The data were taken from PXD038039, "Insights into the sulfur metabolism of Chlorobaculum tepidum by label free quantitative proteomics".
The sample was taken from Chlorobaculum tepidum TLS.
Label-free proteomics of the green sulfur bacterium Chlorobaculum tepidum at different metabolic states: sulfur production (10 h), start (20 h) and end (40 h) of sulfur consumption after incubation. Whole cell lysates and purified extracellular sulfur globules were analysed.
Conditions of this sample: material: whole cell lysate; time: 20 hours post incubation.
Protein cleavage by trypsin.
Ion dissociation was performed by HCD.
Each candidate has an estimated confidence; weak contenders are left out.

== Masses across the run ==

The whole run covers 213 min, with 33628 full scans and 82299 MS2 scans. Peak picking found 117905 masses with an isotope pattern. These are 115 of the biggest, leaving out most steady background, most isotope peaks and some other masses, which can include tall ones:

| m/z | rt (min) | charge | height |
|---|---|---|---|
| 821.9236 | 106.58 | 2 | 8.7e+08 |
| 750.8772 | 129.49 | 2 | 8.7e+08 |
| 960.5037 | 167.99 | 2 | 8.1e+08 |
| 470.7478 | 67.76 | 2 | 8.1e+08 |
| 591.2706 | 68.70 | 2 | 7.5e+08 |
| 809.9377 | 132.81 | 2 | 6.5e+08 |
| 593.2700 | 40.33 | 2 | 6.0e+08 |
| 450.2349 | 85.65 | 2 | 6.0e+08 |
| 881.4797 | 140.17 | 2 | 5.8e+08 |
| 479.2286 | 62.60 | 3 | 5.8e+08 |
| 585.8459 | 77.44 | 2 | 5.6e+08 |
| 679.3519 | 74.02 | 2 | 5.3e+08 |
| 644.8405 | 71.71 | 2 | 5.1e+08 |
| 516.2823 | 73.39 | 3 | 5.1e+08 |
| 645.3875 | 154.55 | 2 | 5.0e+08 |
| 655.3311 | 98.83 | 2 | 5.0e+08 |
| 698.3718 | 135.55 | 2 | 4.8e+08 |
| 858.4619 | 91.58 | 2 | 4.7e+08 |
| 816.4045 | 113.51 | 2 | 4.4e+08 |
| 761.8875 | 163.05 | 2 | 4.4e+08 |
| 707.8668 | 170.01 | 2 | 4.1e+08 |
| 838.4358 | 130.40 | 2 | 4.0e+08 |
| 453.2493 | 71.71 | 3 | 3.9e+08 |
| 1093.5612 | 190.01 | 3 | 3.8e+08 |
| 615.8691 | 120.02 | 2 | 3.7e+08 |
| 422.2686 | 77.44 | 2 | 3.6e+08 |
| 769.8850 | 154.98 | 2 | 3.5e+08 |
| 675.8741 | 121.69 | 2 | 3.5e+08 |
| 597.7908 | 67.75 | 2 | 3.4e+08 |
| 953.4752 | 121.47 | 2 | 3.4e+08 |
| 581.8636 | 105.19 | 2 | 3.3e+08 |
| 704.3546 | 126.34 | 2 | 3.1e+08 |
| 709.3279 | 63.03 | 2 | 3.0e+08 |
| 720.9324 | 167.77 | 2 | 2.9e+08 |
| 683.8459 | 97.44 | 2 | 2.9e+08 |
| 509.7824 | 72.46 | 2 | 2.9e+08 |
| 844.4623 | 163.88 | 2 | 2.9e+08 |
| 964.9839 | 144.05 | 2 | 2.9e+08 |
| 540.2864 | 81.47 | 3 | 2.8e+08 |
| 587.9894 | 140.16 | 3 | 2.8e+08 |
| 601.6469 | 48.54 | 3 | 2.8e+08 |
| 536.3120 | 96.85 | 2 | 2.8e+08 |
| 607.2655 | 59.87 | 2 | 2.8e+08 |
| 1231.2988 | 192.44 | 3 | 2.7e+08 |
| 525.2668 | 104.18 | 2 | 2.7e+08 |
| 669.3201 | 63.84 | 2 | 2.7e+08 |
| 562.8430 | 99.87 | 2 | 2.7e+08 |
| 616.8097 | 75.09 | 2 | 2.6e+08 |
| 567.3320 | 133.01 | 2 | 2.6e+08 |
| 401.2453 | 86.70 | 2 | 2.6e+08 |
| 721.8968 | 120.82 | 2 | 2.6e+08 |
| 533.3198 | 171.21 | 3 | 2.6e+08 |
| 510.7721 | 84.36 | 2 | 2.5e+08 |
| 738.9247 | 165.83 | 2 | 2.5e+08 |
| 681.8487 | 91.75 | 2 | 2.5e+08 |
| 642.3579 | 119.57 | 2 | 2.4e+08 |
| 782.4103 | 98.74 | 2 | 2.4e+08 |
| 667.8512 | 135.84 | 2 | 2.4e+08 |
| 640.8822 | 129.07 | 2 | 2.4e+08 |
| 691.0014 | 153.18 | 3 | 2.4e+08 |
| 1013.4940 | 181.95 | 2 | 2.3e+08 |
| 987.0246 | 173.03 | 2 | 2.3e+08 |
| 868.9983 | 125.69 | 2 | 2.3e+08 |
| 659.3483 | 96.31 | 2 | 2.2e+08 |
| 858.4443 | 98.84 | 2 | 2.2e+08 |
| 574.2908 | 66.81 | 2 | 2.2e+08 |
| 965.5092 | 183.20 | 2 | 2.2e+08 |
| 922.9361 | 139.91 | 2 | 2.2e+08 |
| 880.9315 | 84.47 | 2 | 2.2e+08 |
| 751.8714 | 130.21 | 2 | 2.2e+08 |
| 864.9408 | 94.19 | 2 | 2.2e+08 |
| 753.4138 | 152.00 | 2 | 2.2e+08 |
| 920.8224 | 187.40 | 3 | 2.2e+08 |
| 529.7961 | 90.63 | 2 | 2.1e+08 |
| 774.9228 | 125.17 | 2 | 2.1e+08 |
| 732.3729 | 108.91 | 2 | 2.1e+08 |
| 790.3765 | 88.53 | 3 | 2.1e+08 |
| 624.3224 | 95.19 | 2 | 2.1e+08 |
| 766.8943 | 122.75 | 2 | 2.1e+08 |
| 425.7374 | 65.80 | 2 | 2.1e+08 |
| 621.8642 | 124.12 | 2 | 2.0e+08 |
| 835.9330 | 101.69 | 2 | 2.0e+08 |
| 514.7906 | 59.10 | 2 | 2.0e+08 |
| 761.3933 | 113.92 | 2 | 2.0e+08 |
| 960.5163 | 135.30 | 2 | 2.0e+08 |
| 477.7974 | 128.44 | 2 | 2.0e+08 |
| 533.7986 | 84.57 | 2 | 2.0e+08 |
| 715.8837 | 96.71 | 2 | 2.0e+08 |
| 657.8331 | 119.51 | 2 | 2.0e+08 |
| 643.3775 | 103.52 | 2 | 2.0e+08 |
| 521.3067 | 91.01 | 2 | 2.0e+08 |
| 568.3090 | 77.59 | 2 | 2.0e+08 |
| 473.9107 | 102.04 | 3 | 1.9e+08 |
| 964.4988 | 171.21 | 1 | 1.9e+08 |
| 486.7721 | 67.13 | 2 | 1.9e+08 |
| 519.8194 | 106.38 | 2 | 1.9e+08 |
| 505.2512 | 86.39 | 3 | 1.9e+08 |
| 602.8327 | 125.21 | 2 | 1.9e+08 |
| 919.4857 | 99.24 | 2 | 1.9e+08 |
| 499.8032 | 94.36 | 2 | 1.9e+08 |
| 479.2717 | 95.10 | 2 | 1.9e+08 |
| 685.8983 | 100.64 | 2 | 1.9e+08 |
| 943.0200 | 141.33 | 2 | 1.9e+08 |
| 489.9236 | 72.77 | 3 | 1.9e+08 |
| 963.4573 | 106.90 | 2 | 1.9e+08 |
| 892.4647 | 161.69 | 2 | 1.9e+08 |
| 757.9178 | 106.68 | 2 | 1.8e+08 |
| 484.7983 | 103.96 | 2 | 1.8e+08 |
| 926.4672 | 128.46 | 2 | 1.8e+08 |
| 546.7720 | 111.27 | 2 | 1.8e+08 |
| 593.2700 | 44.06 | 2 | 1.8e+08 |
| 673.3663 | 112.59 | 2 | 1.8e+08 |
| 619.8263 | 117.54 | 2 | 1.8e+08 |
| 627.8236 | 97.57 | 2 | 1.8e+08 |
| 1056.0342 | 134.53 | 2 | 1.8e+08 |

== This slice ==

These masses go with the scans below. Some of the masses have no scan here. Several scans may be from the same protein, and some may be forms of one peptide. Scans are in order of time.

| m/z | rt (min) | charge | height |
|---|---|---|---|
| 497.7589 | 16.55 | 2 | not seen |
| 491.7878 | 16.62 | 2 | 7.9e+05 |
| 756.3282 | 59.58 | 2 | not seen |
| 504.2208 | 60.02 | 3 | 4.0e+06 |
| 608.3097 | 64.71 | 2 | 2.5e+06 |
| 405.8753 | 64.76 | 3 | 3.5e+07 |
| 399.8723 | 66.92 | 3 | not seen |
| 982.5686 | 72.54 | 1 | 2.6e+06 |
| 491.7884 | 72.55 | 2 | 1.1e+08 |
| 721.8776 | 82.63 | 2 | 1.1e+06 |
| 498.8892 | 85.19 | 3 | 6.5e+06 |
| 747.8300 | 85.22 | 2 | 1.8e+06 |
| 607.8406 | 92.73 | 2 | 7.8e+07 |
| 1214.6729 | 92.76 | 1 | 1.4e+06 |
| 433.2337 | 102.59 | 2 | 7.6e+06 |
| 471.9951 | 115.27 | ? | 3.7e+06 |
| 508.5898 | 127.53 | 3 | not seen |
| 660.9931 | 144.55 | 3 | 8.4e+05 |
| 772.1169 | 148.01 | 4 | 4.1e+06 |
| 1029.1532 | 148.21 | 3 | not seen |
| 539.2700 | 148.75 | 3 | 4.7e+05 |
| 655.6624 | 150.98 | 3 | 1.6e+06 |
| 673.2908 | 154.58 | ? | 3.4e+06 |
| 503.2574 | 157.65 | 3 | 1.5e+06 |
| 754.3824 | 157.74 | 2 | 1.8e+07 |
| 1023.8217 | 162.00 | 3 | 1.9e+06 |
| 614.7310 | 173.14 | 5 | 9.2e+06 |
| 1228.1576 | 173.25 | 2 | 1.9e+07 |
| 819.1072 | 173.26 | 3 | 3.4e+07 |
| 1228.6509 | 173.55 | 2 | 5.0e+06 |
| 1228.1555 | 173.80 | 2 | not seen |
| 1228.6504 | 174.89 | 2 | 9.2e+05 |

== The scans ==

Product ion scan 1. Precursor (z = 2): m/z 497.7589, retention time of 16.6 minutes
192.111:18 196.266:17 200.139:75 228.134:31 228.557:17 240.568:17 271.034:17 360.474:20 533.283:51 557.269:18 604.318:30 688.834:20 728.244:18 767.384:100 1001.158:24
Sequence: NLYAPFNR
ID confidence: fairly confident
Fragment matches: 533.283 = y4 | 604.318 = y5 +A | 767.384 = y6 +Y | 228.134 = b2 +NL | 200.139 = a2

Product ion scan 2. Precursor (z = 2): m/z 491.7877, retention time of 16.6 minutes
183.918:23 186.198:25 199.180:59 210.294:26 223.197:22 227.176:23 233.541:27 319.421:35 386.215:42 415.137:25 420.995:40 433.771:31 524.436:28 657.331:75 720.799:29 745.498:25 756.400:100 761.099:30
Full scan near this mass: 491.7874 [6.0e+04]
Sequence: IIVGVDNPR
ID confidence: fairly confident
Fragment matches: 386.215 = y3 +NPR | 657.331 = y6 +GVD | 756.400 = y7 +V | 227.176 = b2 +II | 199.180 = a2

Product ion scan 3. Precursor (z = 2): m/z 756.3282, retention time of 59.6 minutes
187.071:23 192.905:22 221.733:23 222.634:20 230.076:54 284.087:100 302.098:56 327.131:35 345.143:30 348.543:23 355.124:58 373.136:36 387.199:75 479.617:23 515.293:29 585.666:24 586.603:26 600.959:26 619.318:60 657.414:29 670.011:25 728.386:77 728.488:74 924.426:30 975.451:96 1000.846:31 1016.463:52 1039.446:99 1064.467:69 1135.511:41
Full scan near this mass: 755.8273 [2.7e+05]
Sequence: EGDAVDDFM(ox)KPDR isolated at M+1
ID confidence: confident
Fragment matches: 387.199 = y3 +PDR | 515.293 = y4 +K | 924.426 = y7 +DFM(ox) | 1039.446 = y8 +D | 187.071 = b2 +EG | 302.098 = b3 +D | 373.136 = b4 +A | 975.451 = y8-CH4SO | 284.087 = b3-H2O | 355.124 = b4-H2O | 345.143 = a4

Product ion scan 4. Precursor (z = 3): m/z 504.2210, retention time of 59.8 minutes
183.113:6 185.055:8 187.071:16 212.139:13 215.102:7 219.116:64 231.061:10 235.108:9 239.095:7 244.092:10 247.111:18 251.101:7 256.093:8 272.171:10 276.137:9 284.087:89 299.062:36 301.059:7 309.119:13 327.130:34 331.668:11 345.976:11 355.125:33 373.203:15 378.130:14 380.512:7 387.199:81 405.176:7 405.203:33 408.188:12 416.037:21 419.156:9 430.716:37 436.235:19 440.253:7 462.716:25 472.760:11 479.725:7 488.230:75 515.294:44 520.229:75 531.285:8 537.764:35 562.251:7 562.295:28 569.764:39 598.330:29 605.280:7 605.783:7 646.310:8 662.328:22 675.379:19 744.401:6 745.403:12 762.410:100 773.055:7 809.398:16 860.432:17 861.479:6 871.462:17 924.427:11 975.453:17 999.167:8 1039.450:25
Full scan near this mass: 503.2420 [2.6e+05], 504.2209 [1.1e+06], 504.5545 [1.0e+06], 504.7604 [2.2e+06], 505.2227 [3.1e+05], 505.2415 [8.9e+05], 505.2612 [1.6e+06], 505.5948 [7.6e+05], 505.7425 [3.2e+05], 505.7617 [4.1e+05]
Sequence: EGDAVDDFM(ox)KPDR
ID confidence: confident
Fragment matches: 387.199 = y3 +PDR | 515.294 = y4 +K | 662.328 = y5 +M(ox) | 331.668 = y5 2+ | 809.398 = y6 +F | 405.203 = y6 2+ | 924.427 = y7 +D | 462.716 = y7 2+ | 1039.450 = y8 +D | 520.229 = y8 2+ | 569.764 = y9 2+ +V | 605.280 = y10 2+ +A | 187.071 = b2 +EG | 598.330 = y5-CH4SO | 745.403 = y6-CH4SO | 373.203 = y6-CH4SO 2+ | 430.716 = y7-CH4SO 2+ | 975.453 = y8-CH4SO | 488.230 = y8-CH4SO 2+ | 537.764 = y9-CH4SO 2+ | 284.087 = b3-H2O | 355.125 = b4-H2O | 244.092 = internal GDA | 378.130 = internal DDF | 605.783 = y10 2+ iso1
Probable second peptide in the scan: M(ox)VSISNVSR/2 at m/z 504.76, with 247.111 = b2 | 562.295 = y5 | 675.379 = y6 | 762.410 = y7 | 861.479 = y8

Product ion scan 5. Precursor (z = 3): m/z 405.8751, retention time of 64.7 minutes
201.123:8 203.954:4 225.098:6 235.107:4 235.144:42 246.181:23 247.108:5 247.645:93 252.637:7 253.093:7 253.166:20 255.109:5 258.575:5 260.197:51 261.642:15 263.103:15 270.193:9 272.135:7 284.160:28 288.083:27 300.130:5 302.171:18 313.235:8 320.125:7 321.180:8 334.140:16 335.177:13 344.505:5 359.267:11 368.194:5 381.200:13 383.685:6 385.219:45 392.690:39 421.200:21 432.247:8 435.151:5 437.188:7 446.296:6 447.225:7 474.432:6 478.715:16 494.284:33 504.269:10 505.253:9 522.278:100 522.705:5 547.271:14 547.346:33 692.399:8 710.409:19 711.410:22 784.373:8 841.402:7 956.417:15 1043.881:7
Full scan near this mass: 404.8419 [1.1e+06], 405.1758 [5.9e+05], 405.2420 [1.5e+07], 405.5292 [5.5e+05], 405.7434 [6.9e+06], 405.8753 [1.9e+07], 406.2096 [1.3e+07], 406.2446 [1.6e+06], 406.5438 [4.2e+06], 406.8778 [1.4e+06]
Sequence: IRDHFDGDLK
ID confidence: confident
Fragment matches: 260.197 = y2 +LK | 432.247 = y4 +GD | 547.271 = y5 +D | 270.193 = b2 +IR | 385.219 = b3 +D | 522.278 = b4 +H | 261.642 = b4 2+ | 335.177 = b5 2+ +F | 784.373 = b6 +D | 392.690 = b6 2+ | 841.402 = b7 +G | 421.200 = b7 2+ | 956.417 = b8 +D | 478.715 = b8 2+ | 253.166 = b2-NH3 | 368.194 = b3-NH3 | 504.269 = b4-H2O | 505.253 = b4-NH3 | 252.637 = b4-H2O 2+ | 383.685 = b6-H2O 2+ | 494.284 = a4 | 225.098 = internal DH-CO | 235.107 = internal FD-CO | 253.093 = internal DH | 263.103 = internal FD | 272.135 = internal RD | 288.083 = internal DGD | 320.125 = internal FDG | 435.151 = internal FDGD
Probable second peptide in the scan: VYTSLVK/2 at m/z 405.24, with 246.181 = y2 | 359.267 = y3 | 446.296 = y4 | 547.346 = y5 | 710.409 = y6

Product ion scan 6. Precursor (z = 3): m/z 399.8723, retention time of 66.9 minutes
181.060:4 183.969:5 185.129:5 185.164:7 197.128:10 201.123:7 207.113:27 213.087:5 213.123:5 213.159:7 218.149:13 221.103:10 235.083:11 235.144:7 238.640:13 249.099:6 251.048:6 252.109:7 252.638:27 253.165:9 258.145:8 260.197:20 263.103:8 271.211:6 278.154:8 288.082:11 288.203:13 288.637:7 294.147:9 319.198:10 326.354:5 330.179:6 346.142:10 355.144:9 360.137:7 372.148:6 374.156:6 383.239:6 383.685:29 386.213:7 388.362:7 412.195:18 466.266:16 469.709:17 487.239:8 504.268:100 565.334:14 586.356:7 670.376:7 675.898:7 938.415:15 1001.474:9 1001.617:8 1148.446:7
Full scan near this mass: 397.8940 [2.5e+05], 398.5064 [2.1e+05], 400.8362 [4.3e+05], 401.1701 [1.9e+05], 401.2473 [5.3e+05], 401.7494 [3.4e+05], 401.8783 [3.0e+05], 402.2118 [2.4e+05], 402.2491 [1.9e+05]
Sequence: IRD(-h2o)HFDGDLK
ID confidence: tentative
Fragment matches: 260.197 = y2 +LK | 504.268 = b4 | 252.638 = b4 2+ | 383.685 = b6 2+ +FD | 412.195 = b7 2+ +G | 938.415 = b8 +D | 469.709 = b8 2+ | 253.165 = b2-NH3 | 487.239 = b4-NH3 | 288.082 = internal DGD

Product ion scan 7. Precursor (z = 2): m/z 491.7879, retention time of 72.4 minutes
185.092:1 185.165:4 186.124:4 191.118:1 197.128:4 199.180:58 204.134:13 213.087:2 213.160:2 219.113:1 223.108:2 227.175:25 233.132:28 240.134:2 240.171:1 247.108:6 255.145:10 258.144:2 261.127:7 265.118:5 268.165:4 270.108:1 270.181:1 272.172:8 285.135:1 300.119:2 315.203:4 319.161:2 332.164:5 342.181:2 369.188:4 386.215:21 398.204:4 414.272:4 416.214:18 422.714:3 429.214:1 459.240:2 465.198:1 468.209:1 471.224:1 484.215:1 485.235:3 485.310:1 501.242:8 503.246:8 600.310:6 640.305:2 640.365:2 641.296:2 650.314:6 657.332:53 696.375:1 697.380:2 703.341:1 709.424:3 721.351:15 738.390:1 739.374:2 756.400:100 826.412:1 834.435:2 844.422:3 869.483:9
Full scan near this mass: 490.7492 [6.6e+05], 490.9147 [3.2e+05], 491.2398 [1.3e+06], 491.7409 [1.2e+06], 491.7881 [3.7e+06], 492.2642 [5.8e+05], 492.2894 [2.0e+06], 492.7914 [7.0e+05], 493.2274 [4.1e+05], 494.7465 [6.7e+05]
Same precursor as scan 2, but 56 min later. Shared peaks include that scan's b2, y3, y6 and y7.
Sequence: IIVGVDNPR
ID confidence: confident
Fragment matches: 272.172 = y2 +PR | 386.215 = y3 +N | 501.242 = y4 +D | 600.310 = y5 +V | 657.332 = y6 +G | 756.400 = y7 +V | 869.483 = y8 +I | 227.175 = b2 +II | 255.145 = y2-NH3 | 369.188 = y3-NH3 | 484.215 = y4-NH3 | 640.305 = y6-NH3 | 738.390 = y7-H2O | 739.374 = y7-NH3 | 199.180 = a2 | 185.165 = internal IV-CO | 213.160 = internal IV | 270.181 = internal IVG
Probable second peptide in the scan: M(ox)IAFSPDGK/2 at m/z 491.24, with 204.134 = y2 | 261.127 = b2 | 319.161 = y3 | 332.164 = b3 | 416.214 = y4 | 503.246 = y5 | 650.314 = y6 | 721.351 = y7 | 834.435 = y8

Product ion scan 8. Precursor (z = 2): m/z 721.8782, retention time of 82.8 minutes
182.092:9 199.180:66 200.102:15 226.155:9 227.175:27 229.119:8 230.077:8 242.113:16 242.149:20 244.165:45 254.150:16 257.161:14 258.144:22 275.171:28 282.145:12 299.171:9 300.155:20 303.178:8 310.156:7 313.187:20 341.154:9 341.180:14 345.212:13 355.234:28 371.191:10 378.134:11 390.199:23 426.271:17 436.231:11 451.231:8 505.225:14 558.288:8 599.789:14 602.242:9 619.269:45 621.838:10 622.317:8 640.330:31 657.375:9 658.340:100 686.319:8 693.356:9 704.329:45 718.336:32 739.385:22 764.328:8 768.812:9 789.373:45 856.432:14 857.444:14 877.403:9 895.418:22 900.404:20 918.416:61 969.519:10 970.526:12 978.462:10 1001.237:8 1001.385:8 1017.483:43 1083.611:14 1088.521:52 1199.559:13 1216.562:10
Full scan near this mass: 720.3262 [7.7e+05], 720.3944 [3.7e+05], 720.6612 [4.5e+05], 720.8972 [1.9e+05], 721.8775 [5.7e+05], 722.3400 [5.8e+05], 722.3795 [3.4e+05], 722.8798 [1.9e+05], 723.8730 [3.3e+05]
Sequence: ILQAVEAVNDDQK
ID confidence: confident
Fragment matches: 275.171 = y2 +QK | 390.199 = y3 +D | 505.225 = y4 +D | 619.269 = y5 +N | 718.336 = y6 +V | 789.373 = y7 +A | 918.416 = y8 +E | 1017.483 = y9 +V | 1088.521 = y10 +A | 227.175 = b2 +IL | 355.234 = b3 +Q | 426.271 = b4 +A | 257.161 = y2-H2O | 258.144 = y2-NH3 | 602.242 = y5-NH3 | 900.404 = y8-H2O | 1199.559 = y11-NH3 | 599.789 = y11-H2O 2+ | 199.180 = a2 | 200.102 = internal QA | 229.119 = internal VE | 230.077 = internal ND | 242.149 = internal LQ | 282.145 = internal AVE-H2O | 299.171 = internal QAV | 300.155 = internal AVE | 313.187 = internal LQA | 371.191 = internal AVEA

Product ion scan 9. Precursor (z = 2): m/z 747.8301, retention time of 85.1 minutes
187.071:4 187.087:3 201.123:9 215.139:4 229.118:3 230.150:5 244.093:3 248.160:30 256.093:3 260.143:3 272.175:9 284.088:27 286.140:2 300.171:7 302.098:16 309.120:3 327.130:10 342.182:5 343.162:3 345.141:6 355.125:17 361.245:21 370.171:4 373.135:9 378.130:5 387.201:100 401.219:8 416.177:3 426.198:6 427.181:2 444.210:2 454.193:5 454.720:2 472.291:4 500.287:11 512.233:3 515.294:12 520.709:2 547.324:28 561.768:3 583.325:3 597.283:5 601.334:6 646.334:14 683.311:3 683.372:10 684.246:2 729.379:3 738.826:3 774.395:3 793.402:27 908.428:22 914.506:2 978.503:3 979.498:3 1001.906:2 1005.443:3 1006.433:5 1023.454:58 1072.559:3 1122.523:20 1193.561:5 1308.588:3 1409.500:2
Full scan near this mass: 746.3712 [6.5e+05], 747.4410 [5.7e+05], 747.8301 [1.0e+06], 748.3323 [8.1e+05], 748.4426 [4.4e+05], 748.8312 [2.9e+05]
Compared with scan 4, the neutral mass is about 16.00 Da lighter. Recurring here: scan 4's b2, y3 and y4. Moved by the same mass, divided by the ion's charge: that scan's y5 to 646.334, y6 to 793.402, y7 to 908.428, y7 2+ to 454.720, y8 to 1023.454.
Sequence: EGDAVDDFMKPDR
ID confidence: confident
Fragment matches: 387.201 = y3 +PDR | 515.294 = y4 +K | 646.334 = y5 +M | 793.402 = y6 +F | 908.428 = y7 +D | 454.720 = y7 2+ | 1023.454 = y8 +D | 512.233 = y8 2+ | 1122.523 = y9 +V | 561.768 = y9 2+ | 1193.561 = y10 +A | 597.283 = y10 2+ | 1308.588 = y11 +D | 683.311 = y12 2+ +G | 187.071 = b2 +EG | 302.098 = b3 +D | 373.135 = b4 +A | 370.171 = y3-NH3 | 1005.443 = y8-H2O | 1006.433 = y8-NH3 | 284.088 = b3-H2O | 355.125 = b4-H2O | 454.193 = b5-H2O | 684.246 = b7-H2O | 345.141 = a4 | 738.826 = prec-H2O 2+ | 244.093 = internal GDA | 260.143 = internal MK | 286.140 = internal DAV | 343.162 = internal GDAV | 378.130 = internal DDF

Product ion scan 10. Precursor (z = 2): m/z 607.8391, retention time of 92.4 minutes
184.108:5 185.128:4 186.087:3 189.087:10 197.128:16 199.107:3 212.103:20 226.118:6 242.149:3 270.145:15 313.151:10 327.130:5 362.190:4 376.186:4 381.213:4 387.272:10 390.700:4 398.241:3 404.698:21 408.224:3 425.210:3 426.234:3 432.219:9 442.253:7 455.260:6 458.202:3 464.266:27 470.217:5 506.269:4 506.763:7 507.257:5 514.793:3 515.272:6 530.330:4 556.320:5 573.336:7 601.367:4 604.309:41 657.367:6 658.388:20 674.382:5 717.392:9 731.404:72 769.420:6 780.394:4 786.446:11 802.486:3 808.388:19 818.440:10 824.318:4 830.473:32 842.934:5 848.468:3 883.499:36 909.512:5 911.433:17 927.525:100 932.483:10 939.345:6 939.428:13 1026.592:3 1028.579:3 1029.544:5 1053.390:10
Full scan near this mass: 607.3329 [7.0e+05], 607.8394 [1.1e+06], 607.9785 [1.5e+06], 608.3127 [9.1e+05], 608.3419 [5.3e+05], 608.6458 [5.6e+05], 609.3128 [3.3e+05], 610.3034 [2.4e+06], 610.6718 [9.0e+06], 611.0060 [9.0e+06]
Sequence: STVPVGTADLVR
ID confidence: confident
Fragment matches: 387.272 = y3 +LVR | 573.336 = y5 +AD | 674.382 = y6 +T | 731.404 = y7 +G | 830.473 = y8 +V | 927.525 = y9 +P | 464.266 = y9 2+ | 1026.592 = y10 +V | 189.087 = b2 +ST | 909.512 = y9-H2O | 455.260 = y9-H2O 2+ | 270.145 = b3-H2O | 197.128 = internal VP | 426.234 = internal PVGTA
Probable second peptide in the scan: HMRPTQGMPQGAIIER/3 at m/z 607.98, with 425.210 = b3 | 530.330 = y4 | 601.367 = y5 | 658.388 = y6 | 786.446 = y7 | 808.388 = b7 | 883.499 = y8 | 939.428 = b8

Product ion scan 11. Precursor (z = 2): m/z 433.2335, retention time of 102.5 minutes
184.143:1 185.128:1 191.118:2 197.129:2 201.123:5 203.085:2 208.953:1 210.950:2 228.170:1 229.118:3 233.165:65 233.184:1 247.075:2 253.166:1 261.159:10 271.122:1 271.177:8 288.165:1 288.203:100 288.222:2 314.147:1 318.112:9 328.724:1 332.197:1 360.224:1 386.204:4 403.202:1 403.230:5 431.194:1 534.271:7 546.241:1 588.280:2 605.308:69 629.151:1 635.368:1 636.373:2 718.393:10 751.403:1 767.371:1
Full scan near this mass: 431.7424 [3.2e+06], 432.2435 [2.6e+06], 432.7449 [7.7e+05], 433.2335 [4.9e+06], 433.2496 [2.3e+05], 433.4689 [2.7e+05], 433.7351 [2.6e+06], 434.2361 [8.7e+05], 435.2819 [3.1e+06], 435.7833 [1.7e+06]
Sequence: FIAMDIR
ID confidence: confident
Fragment matches: 288.203 = y2 +IR | 403.230 = y3 +D | 534.271 = y4 +M | 605.308 = y5 +A | 718.393 = y6 +I | 261.159 = b2 +FI | 332.197 = b3 +A | 271.177 = y2-NH3 | 386.204 = y3-NH3 | 588.280 = y5-NH3 | 233.165 = a2 | 185.128 = internal IA | 201.123 = internal DI-CO | 203.085 = internal AM | 229.118 = internal DI | 247.075 = internal MD | 318.112 = internal AMD | 431.194 = internal IAMD

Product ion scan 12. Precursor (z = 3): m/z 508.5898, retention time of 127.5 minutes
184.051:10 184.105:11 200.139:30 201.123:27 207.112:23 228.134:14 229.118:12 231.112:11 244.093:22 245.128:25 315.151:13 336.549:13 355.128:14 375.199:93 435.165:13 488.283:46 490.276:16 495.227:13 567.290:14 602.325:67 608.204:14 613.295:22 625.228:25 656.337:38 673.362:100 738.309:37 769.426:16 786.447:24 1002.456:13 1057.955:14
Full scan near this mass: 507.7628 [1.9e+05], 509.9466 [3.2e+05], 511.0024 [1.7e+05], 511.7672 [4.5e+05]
Sequence: ISFM(ox)NEIANIAER
ID confidence: confident
Fragment matches: 375.199 = y3 +AER | 488.283 = y4 +I | 602.325 = y5 +N | 673.362 = y6 +A | 786.447 = y7 +I | 201.123 = b2 +IS | 495.227 = b4 +FM(ox) | 738.309 = b6 +NE | 656.337 = y6-NH3 | 769.426 = y7-NH3 | 200.139 = internal NI-CO | 228.134 = internal NI | 244.093 = internal NE

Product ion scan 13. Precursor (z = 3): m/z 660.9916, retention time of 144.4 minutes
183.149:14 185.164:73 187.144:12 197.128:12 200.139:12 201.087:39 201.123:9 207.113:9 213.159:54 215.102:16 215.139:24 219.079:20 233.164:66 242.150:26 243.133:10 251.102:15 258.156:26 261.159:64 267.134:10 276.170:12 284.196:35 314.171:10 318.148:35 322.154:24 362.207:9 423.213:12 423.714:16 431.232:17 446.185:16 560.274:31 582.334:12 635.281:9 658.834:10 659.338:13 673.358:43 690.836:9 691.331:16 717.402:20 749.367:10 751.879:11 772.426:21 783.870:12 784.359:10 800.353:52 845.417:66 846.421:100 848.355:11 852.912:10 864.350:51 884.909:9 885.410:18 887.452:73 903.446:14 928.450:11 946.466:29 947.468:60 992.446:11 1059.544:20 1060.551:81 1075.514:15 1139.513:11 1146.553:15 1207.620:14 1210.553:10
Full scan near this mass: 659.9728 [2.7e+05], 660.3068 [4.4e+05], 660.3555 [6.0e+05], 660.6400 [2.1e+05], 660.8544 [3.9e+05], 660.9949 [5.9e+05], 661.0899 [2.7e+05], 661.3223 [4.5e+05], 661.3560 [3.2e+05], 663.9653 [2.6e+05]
Sequence: VIAMWGLAFKPNTDDM(ox)R
ID confidence: confident
Fragment matches: 322.154 = y2 +M(ox)R | 864.350 = y7 | 992.446 = y8 +K | 1139.513 = y9 +F | 1210.553 = y10 +A | 690.836 = y12 2+ +GL | 783.870 = y13 2+ +W | 884.909 = y15 2+ +AM | 213.159 = b2 +VI | 284.196 = b3 +A | 258.156 = y2-CH4SO | 800.353 = y7-CH4SO | 928.450 = y8-CH4SO | 1075.514 = y9-CH4SO | 1146.553 = y10-CH4SO | 658.834 = y12-CH4SO 2+ | 852.912 = y15-CH4SO 2+ | 185.164 = a2 | 659.338 = y12-CH4SO 2+ iso1 | 885.410 = y15 2+ iso1

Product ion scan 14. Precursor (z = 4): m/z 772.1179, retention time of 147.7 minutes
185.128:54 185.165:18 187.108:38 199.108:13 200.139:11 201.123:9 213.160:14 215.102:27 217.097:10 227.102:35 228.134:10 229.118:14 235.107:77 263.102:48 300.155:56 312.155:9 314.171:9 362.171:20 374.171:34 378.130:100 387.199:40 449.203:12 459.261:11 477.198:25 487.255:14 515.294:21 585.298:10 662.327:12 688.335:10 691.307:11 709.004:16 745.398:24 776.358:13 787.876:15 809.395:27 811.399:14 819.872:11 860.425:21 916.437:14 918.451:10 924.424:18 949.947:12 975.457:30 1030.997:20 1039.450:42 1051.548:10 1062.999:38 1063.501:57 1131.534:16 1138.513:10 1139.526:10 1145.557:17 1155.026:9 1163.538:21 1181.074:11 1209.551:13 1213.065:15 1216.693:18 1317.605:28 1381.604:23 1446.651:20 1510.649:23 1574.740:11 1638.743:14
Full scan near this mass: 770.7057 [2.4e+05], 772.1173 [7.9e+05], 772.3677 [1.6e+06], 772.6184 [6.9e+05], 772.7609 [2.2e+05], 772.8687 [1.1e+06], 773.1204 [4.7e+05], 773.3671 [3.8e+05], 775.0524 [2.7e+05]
Against scan 4, this peptide measures about 1574.80 Da heavier. Shared peaks include that scan's y3, y4, y5, y6, y7 and y8.
Sequence: AIDFDVVSNPEFLKEGDAVDDFM(ox)KPDR
ID confidence: confident
Fragment matches: 387.199 = y3 +PDR | 515.294 = y4 +K | 662.327 = y5 +M(ox) | 809.395 = y6 +F | 924.424 = y7 +D | 1039.450 = y8 +D | 1138.513 = y9 +V | 1209.551 = y10 +A | 1381.604 = y12 +GD | 691.307 = y12 2+ | 1510.649 = y13 +E | 1638.743 = y14 +K | 819.872 = y14 2+ | 949.947 = y16 2+ +FL | 1062.999 = y18 2+ +PE | 709.004 = y18 3+ | 1163.538 = y20 2+ +SN | 1213.065 = y21 2+ +V | 185.128 = b2 +AI | 300.155 = b3 +D | 745.398 = y6-CH4SO | 860.425 = y7-CH4SO | 975.457 = y8-CH4SO | 1145.557 = y10-CH4SO | 1446.651 = y13-CH4SO | 1574.740 = y14-CH4SO | 787.876 = y14-CH4SO 2+ | 1030.997 = y18-CH4SO 2+ | 1131.534 = y20-CH4SO 2+ | 1155.026 = y20-NH3 2+ | 1181.074 = y21-CH4SO 2+ | 1317.605 = b12-NH3 | 314.171 = internal DVV | 362.171 = internal FDV | 374.171 = internal PEF | 378.130 = internal DFD | 477.198 = internal DFDV | 487.255 = internal PEFL | 1063.501 = y18 2+ iso1 | 1139.526 = y9 iso1

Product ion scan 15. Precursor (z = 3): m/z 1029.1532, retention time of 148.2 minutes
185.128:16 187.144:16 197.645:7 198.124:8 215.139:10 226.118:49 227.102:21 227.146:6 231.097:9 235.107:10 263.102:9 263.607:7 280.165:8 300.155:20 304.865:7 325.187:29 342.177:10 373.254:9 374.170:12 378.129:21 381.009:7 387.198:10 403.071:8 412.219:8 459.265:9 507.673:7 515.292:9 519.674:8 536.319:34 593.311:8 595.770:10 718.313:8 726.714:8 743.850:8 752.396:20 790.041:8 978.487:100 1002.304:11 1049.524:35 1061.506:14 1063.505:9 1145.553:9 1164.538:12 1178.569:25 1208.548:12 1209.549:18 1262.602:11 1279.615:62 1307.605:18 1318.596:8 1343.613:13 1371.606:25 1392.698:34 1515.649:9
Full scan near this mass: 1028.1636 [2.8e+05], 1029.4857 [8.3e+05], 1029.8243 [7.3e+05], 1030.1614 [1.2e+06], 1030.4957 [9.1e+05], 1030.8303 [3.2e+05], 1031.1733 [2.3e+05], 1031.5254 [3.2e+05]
The same neutral mass as scan 14, in a different charge state. Recurring here: that scan's b2, b3, y3, y4 and y10.
Sequence: AIDFDVVSNPEFLKEGDAVDDFM(ox)KPDR
ID confidence: tentative
Fragment matches: 387.198 = y3 +PDR | 515.292 = y4 +K | 1209.549 = y10 | 1262.602 = y22 2+ | 185.128 = b2 +AI | 300.155 = b3 +D | 1145.553 = y10-CH4SO
Probable second peptide in the scan: TIM(ox)GGIHSTFM(ox)YPQVLTEAPETDYVVR/3 at m/z 1029.83, with 215.139 = b2 | 373.254 = y3 | 536.319 = y4 | 752.396 = y6 | 978.487 = y8 | 1049.524 = y9 | 1061.506 = b10 | 1178.569 = y10 | 1208.548 = b11 | 1279.615 = y11 | 1371.606 = b12 | 1392.698 = y12

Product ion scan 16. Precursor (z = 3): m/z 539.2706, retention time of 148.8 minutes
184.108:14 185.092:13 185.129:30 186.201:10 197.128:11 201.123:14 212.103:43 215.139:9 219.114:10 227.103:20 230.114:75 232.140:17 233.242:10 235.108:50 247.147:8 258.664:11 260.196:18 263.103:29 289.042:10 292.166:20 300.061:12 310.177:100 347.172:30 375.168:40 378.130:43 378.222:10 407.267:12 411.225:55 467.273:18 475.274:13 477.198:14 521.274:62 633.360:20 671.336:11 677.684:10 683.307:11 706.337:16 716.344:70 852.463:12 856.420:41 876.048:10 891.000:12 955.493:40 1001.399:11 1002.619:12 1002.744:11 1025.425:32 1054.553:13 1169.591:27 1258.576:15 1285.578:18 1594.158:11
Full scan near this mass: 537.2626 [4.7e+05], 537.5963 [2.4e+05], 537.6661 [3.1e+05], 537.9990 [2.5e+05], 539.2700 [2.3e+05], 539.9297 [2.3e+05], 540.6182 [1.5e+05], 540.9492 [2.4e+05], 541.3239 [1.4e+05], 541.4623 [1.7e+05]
Sequence: AIDFDVVSNPEFLK plus a sodium ion in place of a proton (+21.982 Da), site not determined
ID confidence: fairly confident
Fragment matches: 260.196 = y2 +LK | 407.267 = y3 +F | 856.420 = y7 | 955.493 = y8 +V | 1054.553 = y9 +V | 1169.591 = y10 +D | 716.344 = y12 2+ +DF | 185.129 = b2 +AI | 378.130 = internal DFD | 477.198 = internal DFDV

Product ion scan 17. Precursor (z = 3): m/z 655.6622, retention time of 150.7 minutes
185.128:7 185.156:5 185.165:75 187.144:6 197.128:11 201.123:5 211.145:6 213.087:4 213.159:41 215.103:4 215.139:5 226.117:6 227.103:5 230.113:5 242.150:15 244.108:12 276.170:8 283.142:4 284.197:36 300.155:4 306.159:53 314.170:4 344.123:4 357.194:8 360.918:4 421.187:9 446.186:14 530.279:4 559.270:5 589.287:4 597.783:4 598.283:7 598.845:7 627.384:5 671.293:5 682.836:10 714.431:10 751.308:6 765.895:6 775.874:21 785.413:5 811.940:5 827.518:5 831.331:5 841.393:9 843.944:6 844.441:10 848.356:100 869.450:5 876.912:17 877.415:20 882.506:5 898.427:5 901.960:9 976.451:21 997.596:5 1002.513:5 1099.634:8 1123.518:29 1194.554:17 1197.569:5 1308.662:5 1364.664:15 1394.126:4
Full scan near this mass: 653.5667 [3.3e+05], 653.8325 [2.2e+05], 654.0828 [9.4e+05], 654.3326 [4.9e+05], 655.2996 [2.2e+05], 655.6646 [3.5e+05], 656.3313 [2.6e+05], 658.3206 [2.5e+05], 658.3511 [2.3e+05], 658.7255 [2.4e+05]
Relative to scan 13, this peptide measures about 15.99 Da lighter. The peaks in common include that scan's b2 and b3. Shifted by that mass: that scan's y2 to 306.159, y7 to 848.356, y8 to 976.451, y9 to 1123.518, y10 to 1194.554.
Sequence: VIAMWGLAFKPNTDDMR
ID confidence: confident
Fragment matches: 306.159 = y2 +MR | 421.187 = y3 +D | 751.308 = y6 +NTD | 848.356 = y7 +P | 976.451 = y8 +K | 1123.518 = y9 +F | 1194.554 = y10 +A | 597.783 = y10 2+ | 1364.664 = y12 +GL | 682.836 = y12 2+ | 775.874 = y13 2+ +W | 841.393 = y14 2+ +M | 876.912 = y15 2+ +A | 213.159 = b2 +VI | 284.197 = b3 +A | 831.331 = y7-NH3 | 185.165 = a2 | 185.128 = internal IA | 242.150 = internal GLA | 244.108 = internal WG | 276.170 = internal FK | 357.194 = internal WGL | 446.186 = internal AMWG | 877.415 = y15 2+ iso1

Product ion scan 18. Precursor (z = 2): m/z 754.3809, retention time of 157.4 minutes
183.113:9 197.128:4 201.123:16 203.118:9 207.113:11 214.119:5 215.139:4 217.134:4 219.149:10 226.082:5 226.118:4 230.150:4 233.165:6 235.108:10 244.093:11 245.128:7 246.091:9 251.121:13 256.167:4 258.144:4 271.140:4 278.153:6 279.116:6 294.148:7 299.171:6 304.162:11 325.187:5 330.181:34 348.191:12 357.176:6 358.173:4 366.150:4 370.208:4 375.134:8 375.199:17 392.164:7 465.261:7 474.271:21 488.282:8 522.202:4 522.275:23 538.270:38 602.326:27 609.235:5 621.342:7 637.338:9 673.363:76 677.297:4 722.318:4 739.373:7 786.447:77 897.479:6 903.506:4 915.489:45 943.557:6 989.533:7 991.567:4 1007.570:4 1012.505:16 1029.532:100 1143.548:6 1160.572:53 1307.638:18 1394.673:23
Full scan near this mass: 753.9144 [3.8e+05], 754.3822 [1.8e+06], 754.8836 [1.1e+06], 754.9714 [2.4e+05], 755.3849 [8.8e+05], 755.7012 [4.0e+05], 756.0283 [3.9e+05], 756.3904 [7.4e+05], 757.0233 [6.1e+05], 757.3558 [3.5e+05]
Against scan 12, this peptide measures about 16.00 Da lighter. Recurring here: that scan's b2, y3, y4, y5, y6 and y7. Shifted by that mass: scan 12's b6 to 722.318.
Sequence: ISFMNEIANIAER
ID confidence: confident
Fragment matches: 304.162 = y2 +ER | 375.199 = y3 +A | 488.282 = y4 +I | 602.326 = y5 +N | 673.363 = y6 +A | 786.447 = y7 +I | 915.489 = y8 +E | 1029.532 = y9 +N | 1160.572 = y10 +M | 1307.638 = y11 +F | 1394.673 = y12 +S | 201.123 = b2 +IS | 348.191 = b3 +F | 722.318 = b6 +MNE | 358.173 = y3-NH3 | 897.479 = y8-H2O | 1012.505 = y9-NH3 | 1143.548 = y10-NH3 | 183.113 = b2-H2O | 330.181 = b3-H2O | 207.113 = internal SF-CO | 226.082 = internal NE-H2O | 235.108 = internal SF | 244.093 = internal NE | 246.091 = internal MN | 251.121 = internal FM-CO | 279.116 = internal FM | 299.171 = internal IAN | 357.176 = internal NEI | 366.150 = internal SFM | 370.208 = internal ANIA | 375.134 = internal MNE | 522.202 = internal FMNE

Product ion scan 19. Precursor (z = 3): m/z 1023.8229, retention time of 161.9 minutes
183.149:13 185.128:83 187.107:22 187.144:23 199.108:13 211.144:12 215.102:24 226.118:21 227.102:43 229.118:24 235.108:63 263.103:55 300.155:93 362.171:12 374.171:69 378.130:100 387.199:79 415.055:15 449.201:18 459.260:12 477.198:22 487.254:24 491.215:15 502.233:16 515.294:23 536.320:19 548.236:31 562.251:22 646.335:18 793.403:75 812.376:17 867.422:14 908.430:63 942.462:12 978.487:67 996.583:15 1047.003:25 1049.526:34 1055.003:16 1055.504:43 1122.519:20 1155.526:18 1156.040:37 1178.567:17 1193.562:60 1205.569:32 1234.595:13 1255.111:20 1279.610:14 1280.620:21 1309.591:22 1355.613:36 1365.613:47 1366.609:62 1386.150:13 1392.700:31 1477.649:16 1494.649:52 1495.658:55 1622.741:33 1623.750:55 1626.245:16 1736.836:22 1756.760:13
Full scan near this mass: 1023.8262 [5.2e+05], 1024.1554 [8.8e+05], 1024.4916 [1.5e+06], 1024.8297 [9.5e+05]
Relative to scan 14, this peptide measures about 16.00 Da lighter. The peaks in common include that scan's b2, b3, y3 and y4. Shifted by that mass: that scan's y5 to 646.335, y6 to 793.403, y7 to 908.430, y9 to 1122.519, y10 to 1193.562.
Sequence: AIDFDVVSNPEFLKEGDAVDDFMKPDR
ID confidence: confident
Fragment matches: 387.199 = y3 +PDR | 515.294 = y4 +K | 646.335 = y5 +M | 793.403 = y6 +F | 908.430 = y7 +D | 1122.519 = y9 +VD | 1193.562 = y10 +A | 1365.613 = y12 +GD | 1494.649 = y13 +E | 1622.741 = y14 +K | 1055.003 = y18 2+ | 1155.526 = y20 2+ +SN | 185.128 = b2 +AI | 300.155 = b3 +D | 562.251 = b5 +FD | 362.171 = internal FDV | 374.171 = internal PEF | 378.130 = internal DFD | 477.198 = internal DFDV | 487.254 = internal PEFL | 491.215 = internal IDFD | 1366.609 = y12 iso1 | 1495.658 = y13 iso1 | 1623.750 = y14 iso1
Probable second peptide in the scan: TIM(ox)GGIHSTFMYPQVLTEAPETDYVVR/3 at m/z 1024.50, with 536.320 = y4 | 978.487 = y8 | 1049.526 = y9 | 1178.567 = y10 | 1279.610 = y11 | 1355.613 = b12 | 1392.700 = y12

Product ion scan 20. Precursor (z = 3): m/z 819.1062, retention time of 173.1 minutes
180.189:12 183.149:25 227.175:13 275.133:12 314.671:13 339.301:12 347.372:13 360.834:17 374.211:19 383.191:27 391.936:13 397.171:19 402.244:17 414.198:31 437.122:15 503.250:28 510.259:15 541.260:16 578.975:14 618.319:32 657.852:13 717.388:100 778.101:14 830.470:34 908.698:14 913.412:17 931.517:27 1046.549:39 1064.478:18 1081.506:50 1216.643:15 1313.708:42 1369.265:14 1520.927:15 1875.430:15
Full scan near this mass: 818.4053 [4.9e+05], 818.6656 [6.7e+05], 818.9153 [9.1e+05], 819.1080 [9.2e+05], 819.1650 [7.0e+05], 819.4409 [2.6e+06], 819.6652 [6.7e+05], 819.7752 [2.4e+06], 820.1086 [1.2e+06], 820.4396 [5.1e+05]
Sequence: LLNGEIPIYEPGLDTIVSENLR
ID confidence: fairly confident
Fragment matches: 402.244 = y3 +NLR | 618.319 = y5 +SE | 717.388 = y6 +V | 830.470 = y7 +I | 931.517 = y8 +T | 1046.549 = y9 +D | 1216.643 = y11 +GL | 1313.708 = y12 +P | 227.175 = b2 +LL | 510.259 = b5-NH3 | 383.191 = internal PGLD | 414.198 = internal LNGE | 503.250 = internal PIYE

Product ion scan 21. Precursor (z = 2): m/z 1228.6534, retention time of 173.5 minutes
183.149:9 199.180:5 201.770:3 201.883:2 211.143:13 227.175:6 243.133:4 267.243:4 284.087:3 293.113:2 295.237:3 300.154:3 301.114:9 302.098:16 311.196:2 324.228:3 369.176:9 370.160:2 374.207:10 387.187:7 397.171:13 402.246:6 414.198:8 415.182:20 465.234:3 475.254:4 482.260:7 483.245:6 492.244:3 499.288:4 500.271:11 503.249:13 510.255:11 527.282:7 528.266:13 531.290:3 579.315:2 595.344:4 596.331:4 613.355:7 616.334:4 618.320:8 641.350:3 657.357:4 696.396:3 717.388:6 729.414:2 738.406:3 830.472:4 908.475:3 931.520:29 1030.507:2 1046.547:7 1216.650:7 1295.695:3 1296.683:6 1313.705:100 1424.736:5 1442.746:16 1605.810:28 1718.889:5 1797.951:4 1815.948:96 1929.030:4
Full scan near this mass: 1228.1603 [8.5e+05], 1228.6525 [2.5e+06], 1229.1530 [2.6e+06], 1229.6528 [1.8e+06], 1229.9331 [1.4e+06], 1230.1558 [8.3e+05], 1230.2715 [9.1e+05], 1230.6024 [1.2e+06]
Relative to scan 20, this peptide measures about 1.00 Da heavier. Shared peaks include that scan's y3, y5, y6, y7, y8, y9, y11 and y12.
Sequence: LLN(deam)GEIPIYEPGLDTIVSENLR
ID confidence: fairly confident
Fragment matches: 402.246 = y3 +NLR | 531.290 = y4 +E | 618.320 = y5 +S | 717.388 = y6 +V | 830.472 = y7 +I | 931.520 = y8 +T | 1046.547 = y9 +D | 1216.650 = y11 +GL | 1313.705 = y12 +P | 657.357 = y12 2+ | 1442.746 = y13 +E | 1605.810 = y14 +Y | 1718.889 = y15 +I | 1815.948 = y16 +P | 908.475 = y16 2+ | 1929.030 = y17 +I | 227.175 = b2 +LL | 528.266 = b5 +N(deam)GE | 641.350 = b6 +I | 738.406 = b7 +P | 1295.695 = y12-H2O | 1296.683 = y12-NH3 | 1424.736 = y13-H2O | 1797.951 = y16-H2O | 510.255 = b5-H2O | 199.180 = a2 | 500.271 = a5 | 613.355 = a6 | 183.149 = internal IP-CO | 211.143 = internal IP | 243.133 = internal EI | 284.087 = internal N(deam)GE-H2O | 293.113 = internal YE | 300.154 = internal GEI | 302.098 = internal N(deam)GE | 324.228 = internal IPI | 374.207 = internal PIY | 387.187 = internal GLDT | 415.182 = internal LN(deam)GE | 503.249 = internal PIYE

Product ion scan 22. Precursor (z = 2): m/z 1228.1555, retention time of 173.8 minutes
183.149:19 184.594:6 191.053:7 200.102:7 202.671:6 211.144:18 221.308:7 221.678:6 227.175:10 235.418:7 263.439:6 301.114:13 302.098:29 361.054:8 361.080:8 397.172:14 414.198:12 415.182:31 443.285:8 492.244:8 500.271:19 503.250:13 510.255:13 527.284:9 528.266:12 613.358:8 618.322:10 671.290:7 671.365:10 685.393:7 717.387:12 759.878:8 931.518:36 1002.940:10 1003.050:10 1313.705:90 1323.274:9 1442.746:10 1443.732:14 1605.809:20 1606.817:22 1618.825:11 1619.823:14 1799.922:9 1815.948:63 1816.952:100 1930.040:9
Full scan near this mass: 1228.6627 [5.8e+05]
Same neutral mass as scan 20, in a different charge state. Recurring here: scan 20's b2, y5, y6, y8 and y12.
Sequence: LLNGEIPIYEPGLDTIVSENLR
ID confidence: fairly confident
Fragment matches: 618.322 = y5 | 717.387 = y6 +V | 931.518 = y8 +TI | 1313.705 = y12 | 1442.746 = y13 +E | 1605.809 = y14 +Y | 1815.948 = y16 +PI | 227.175 = b2 +LL | 527.284 = b5 +NGE | 510.255 = b5-NH3 | 301.114 = internal NGE | 414.198 = internal LNGE | 503.250 = internal PIYE | 1606.817 = y14 iso1 | 1816.952 = y16 iso1

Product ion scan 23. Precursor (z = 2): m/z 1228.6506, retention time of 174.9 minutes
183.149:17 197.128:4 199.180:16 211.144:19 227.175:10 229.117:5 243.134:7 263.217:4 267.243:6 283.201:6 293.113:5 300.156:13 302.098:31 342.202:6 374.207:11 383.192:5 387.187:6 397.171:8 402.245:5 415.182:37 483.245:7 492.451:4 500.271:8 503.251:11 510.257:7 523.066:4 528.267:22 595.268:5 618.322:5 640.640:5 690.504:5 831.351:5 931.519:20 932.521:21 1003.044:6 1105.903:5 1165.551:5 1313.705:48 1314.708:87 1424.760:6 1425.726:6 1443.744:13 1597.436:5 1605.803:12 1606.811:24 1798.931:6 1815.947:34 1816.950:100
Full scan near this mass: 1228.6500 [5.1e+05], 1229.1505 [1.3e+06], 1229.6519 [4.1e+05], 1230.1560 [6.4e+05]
Sequence: LLN(deam)GEIPIYEPGLDTIVSENLR
ID confidence: tentative
Fragment matches: 402.245 = y3 +NLR | 618.322 = y5 +SE | 931.519 = y8 +TIV | 1313.705 = y12 | 1605.803 = y14 +YE | 1815.947 = y16 +PI | 227.175 = b2 +LL | 342.202 = b3 +N(deam) | 528.267 = b5 +GE | 1425.726 = y13-NH3 | 1798.931 = y16-NH3 | 510.257 = b5-H2O | 199.180 = a2 | 500.271 = a5 | 300.156 = internal GEI | 302.098 = internal N(deam)GE | 374.207 = internal PIY | 383.192 = internal PGLD | 387.187 = internal GLDT | 415.182 = internal LN(deam)GE | 503.251 = internal PIYE | 932.521 = y8 iso1

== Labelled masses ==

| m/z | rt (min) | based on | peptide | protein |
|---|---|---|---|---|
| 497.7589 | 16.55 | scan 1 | NLYAPFNR | UDP-glucose 6-dehydrogenase (Q8KD77) |
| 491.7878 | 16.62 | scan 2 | IIVGVDNPR | UDP-glucose 6-dehydrogenase (Q8KD77) |
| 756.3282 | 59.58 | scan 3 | EGDAVDDFM(ox)KPDR isolated at M+1 | UDP-glucose 6-dehydrogenase (Q8KD77) |
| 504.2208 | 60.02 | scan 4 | EGDAVDDFM(ox)KPDR | UDP-glucose 6-dehydrogenase (Q8KD77) |
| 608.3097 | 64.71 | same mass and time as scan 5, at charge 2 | IRDHFDGDLK | UDP-glucose 6-dehydrogenase (Q8KD77) |
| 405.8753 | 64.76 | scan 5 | IRDHFDGDLK | UDP-glucose 6-dehydrogenase (Q8KD77) |
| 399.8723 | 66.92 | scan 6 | IRD(-h2o)HFDGDLK (only a guess) | UDP-glucose 6-dehydrogenase (Q8KD77), if the peptide is right |
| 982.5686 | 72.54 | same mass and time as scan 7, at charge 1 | IIVGVDNPR | UDP-glucose 6-dehydrogenase (Q8KD77) |
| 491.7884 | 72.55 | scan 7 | IIVGVDNPR | UDP-glucose 6-dehydrogenase (Q8KD77) |
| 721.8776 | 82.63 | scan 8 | ILQAVEAVNDDQK | UDP-glucose 6-dehydrogenase (Q8KD77) |
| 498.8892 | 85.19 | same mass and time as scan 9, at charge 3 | EGDAVDDFMKPDR | UDP-glucose 6-dehydrogenase (Q8KD77) |
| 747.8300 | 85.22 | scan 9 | EGDAVDDFMKPDR | UDP-glucose 6-dehydrogenase (Q8KD77) |
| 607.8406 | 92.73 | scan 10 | STVPVGTADLVR | UDP-glucose 6-dehydrogenase (Q8KD77) |
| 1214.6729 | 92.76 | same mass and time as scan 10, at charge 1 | STVPVGTADLVR | UDP-glucose 6-dehydrogenase (Q8KD77) |
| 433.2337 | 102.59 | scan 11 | FIAMDIR | UDP-glucose 6-dehydrogenase (Q8KD77) |
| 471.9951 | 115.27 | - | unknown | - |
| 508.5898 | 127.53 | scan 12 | ISFM(ox)NEIANIAER | UDP-glucose 6-dehydrogenase (Q8KD77) |
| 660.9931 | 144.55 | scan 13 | VIAMWGLAFKPNTDDM(ox)R | UDP-glucose 6-dehydrogenase (Q8KD77) |
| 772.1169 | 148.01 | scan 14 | AIDFDVVSNPEFLKEGDAVDDFM(ox)KPDR | UDP-glucose 6-dehydrogenase (Q8KD77) |
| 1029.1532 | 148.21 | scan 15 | AIDFDVVSNPEFLKEGDAVDDFM(ox)KPDR (uncertain) | UDP-glucose 6-dehydrogenase (Q8KD77), if the peptide is right |
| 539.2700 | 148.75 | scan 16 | AIDFDVVSNPEFLK and a sodium ion in place of a proton (+21.982 Da), position not fixed by the fragments | UDP-glucose 6-dehydrogenase (Q8KD77) |
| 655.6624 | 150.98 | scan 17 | VIAMWGLAFKPNTDDMR | UDP-glucose 6-dehydrogenase (Q8KD77) |
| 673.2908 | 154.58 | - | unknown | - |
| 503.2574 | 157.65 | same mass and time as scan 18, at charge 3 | ISFMNEIANIAER | UDP-glucose 6-dehydrogenase (Q8KD77) |
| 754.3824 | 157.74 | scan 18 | ISFMNEIANIAER | UDP-glucose 6-dehydrogenase (Q8KD77) |
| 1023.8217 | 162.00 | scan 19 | AIDFDVVSNPEFLKEGDAVDDFMKPDR | UDP-glucose 6-dehydrogenase (Q8KD77) |
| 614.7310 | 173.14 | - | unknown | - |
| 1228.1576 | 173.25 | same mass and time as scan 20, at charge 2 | LLNGEIPIYEPGLDTIVSENLR | UDP-glucose 6-dehydrogenase (Q8KD77) |
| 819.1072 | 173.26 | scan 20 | LLNGEIPIYEPGLDTIVSENLR | UDP-glucose 6-dehydrogenase (Q8KD77) |
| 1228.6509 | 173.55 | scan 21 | LLN(deam)GEIPIYEPGLDTIVSENLR | UDP-glucose 6-dehydrogenase (Q8KD77) |
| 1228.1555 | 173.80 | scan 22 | LLNGEIPIYEPGLDTIVSENLR | UDP-glucose 6-dehydrogenase (Q8KD77) |
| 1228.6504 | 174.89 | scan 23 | LLN(deam)GEIPIYEPGLDTIVSENLR (only a guess) | UDP-glucose 6-dehydrogenase (Q8KD77), if the peptide is right |

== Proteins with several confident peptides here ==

- Scans 1, 2, 3, 4, 5, 7, 8, 9, 10, 11, 12, 13, 14, 16, 17, 18, 19, 20, 21 and 22: 12 peptides of UDP-glucose 6-dehydrogenase (CT1177, Q8KD77). These scans cover residues 39-60, 120-131, 144-179, 186-193, 198-204, 221-233, 287-299, 306-315 and 318-334 of its 445 residues. Scans 6, 15 and 23 may belong here too.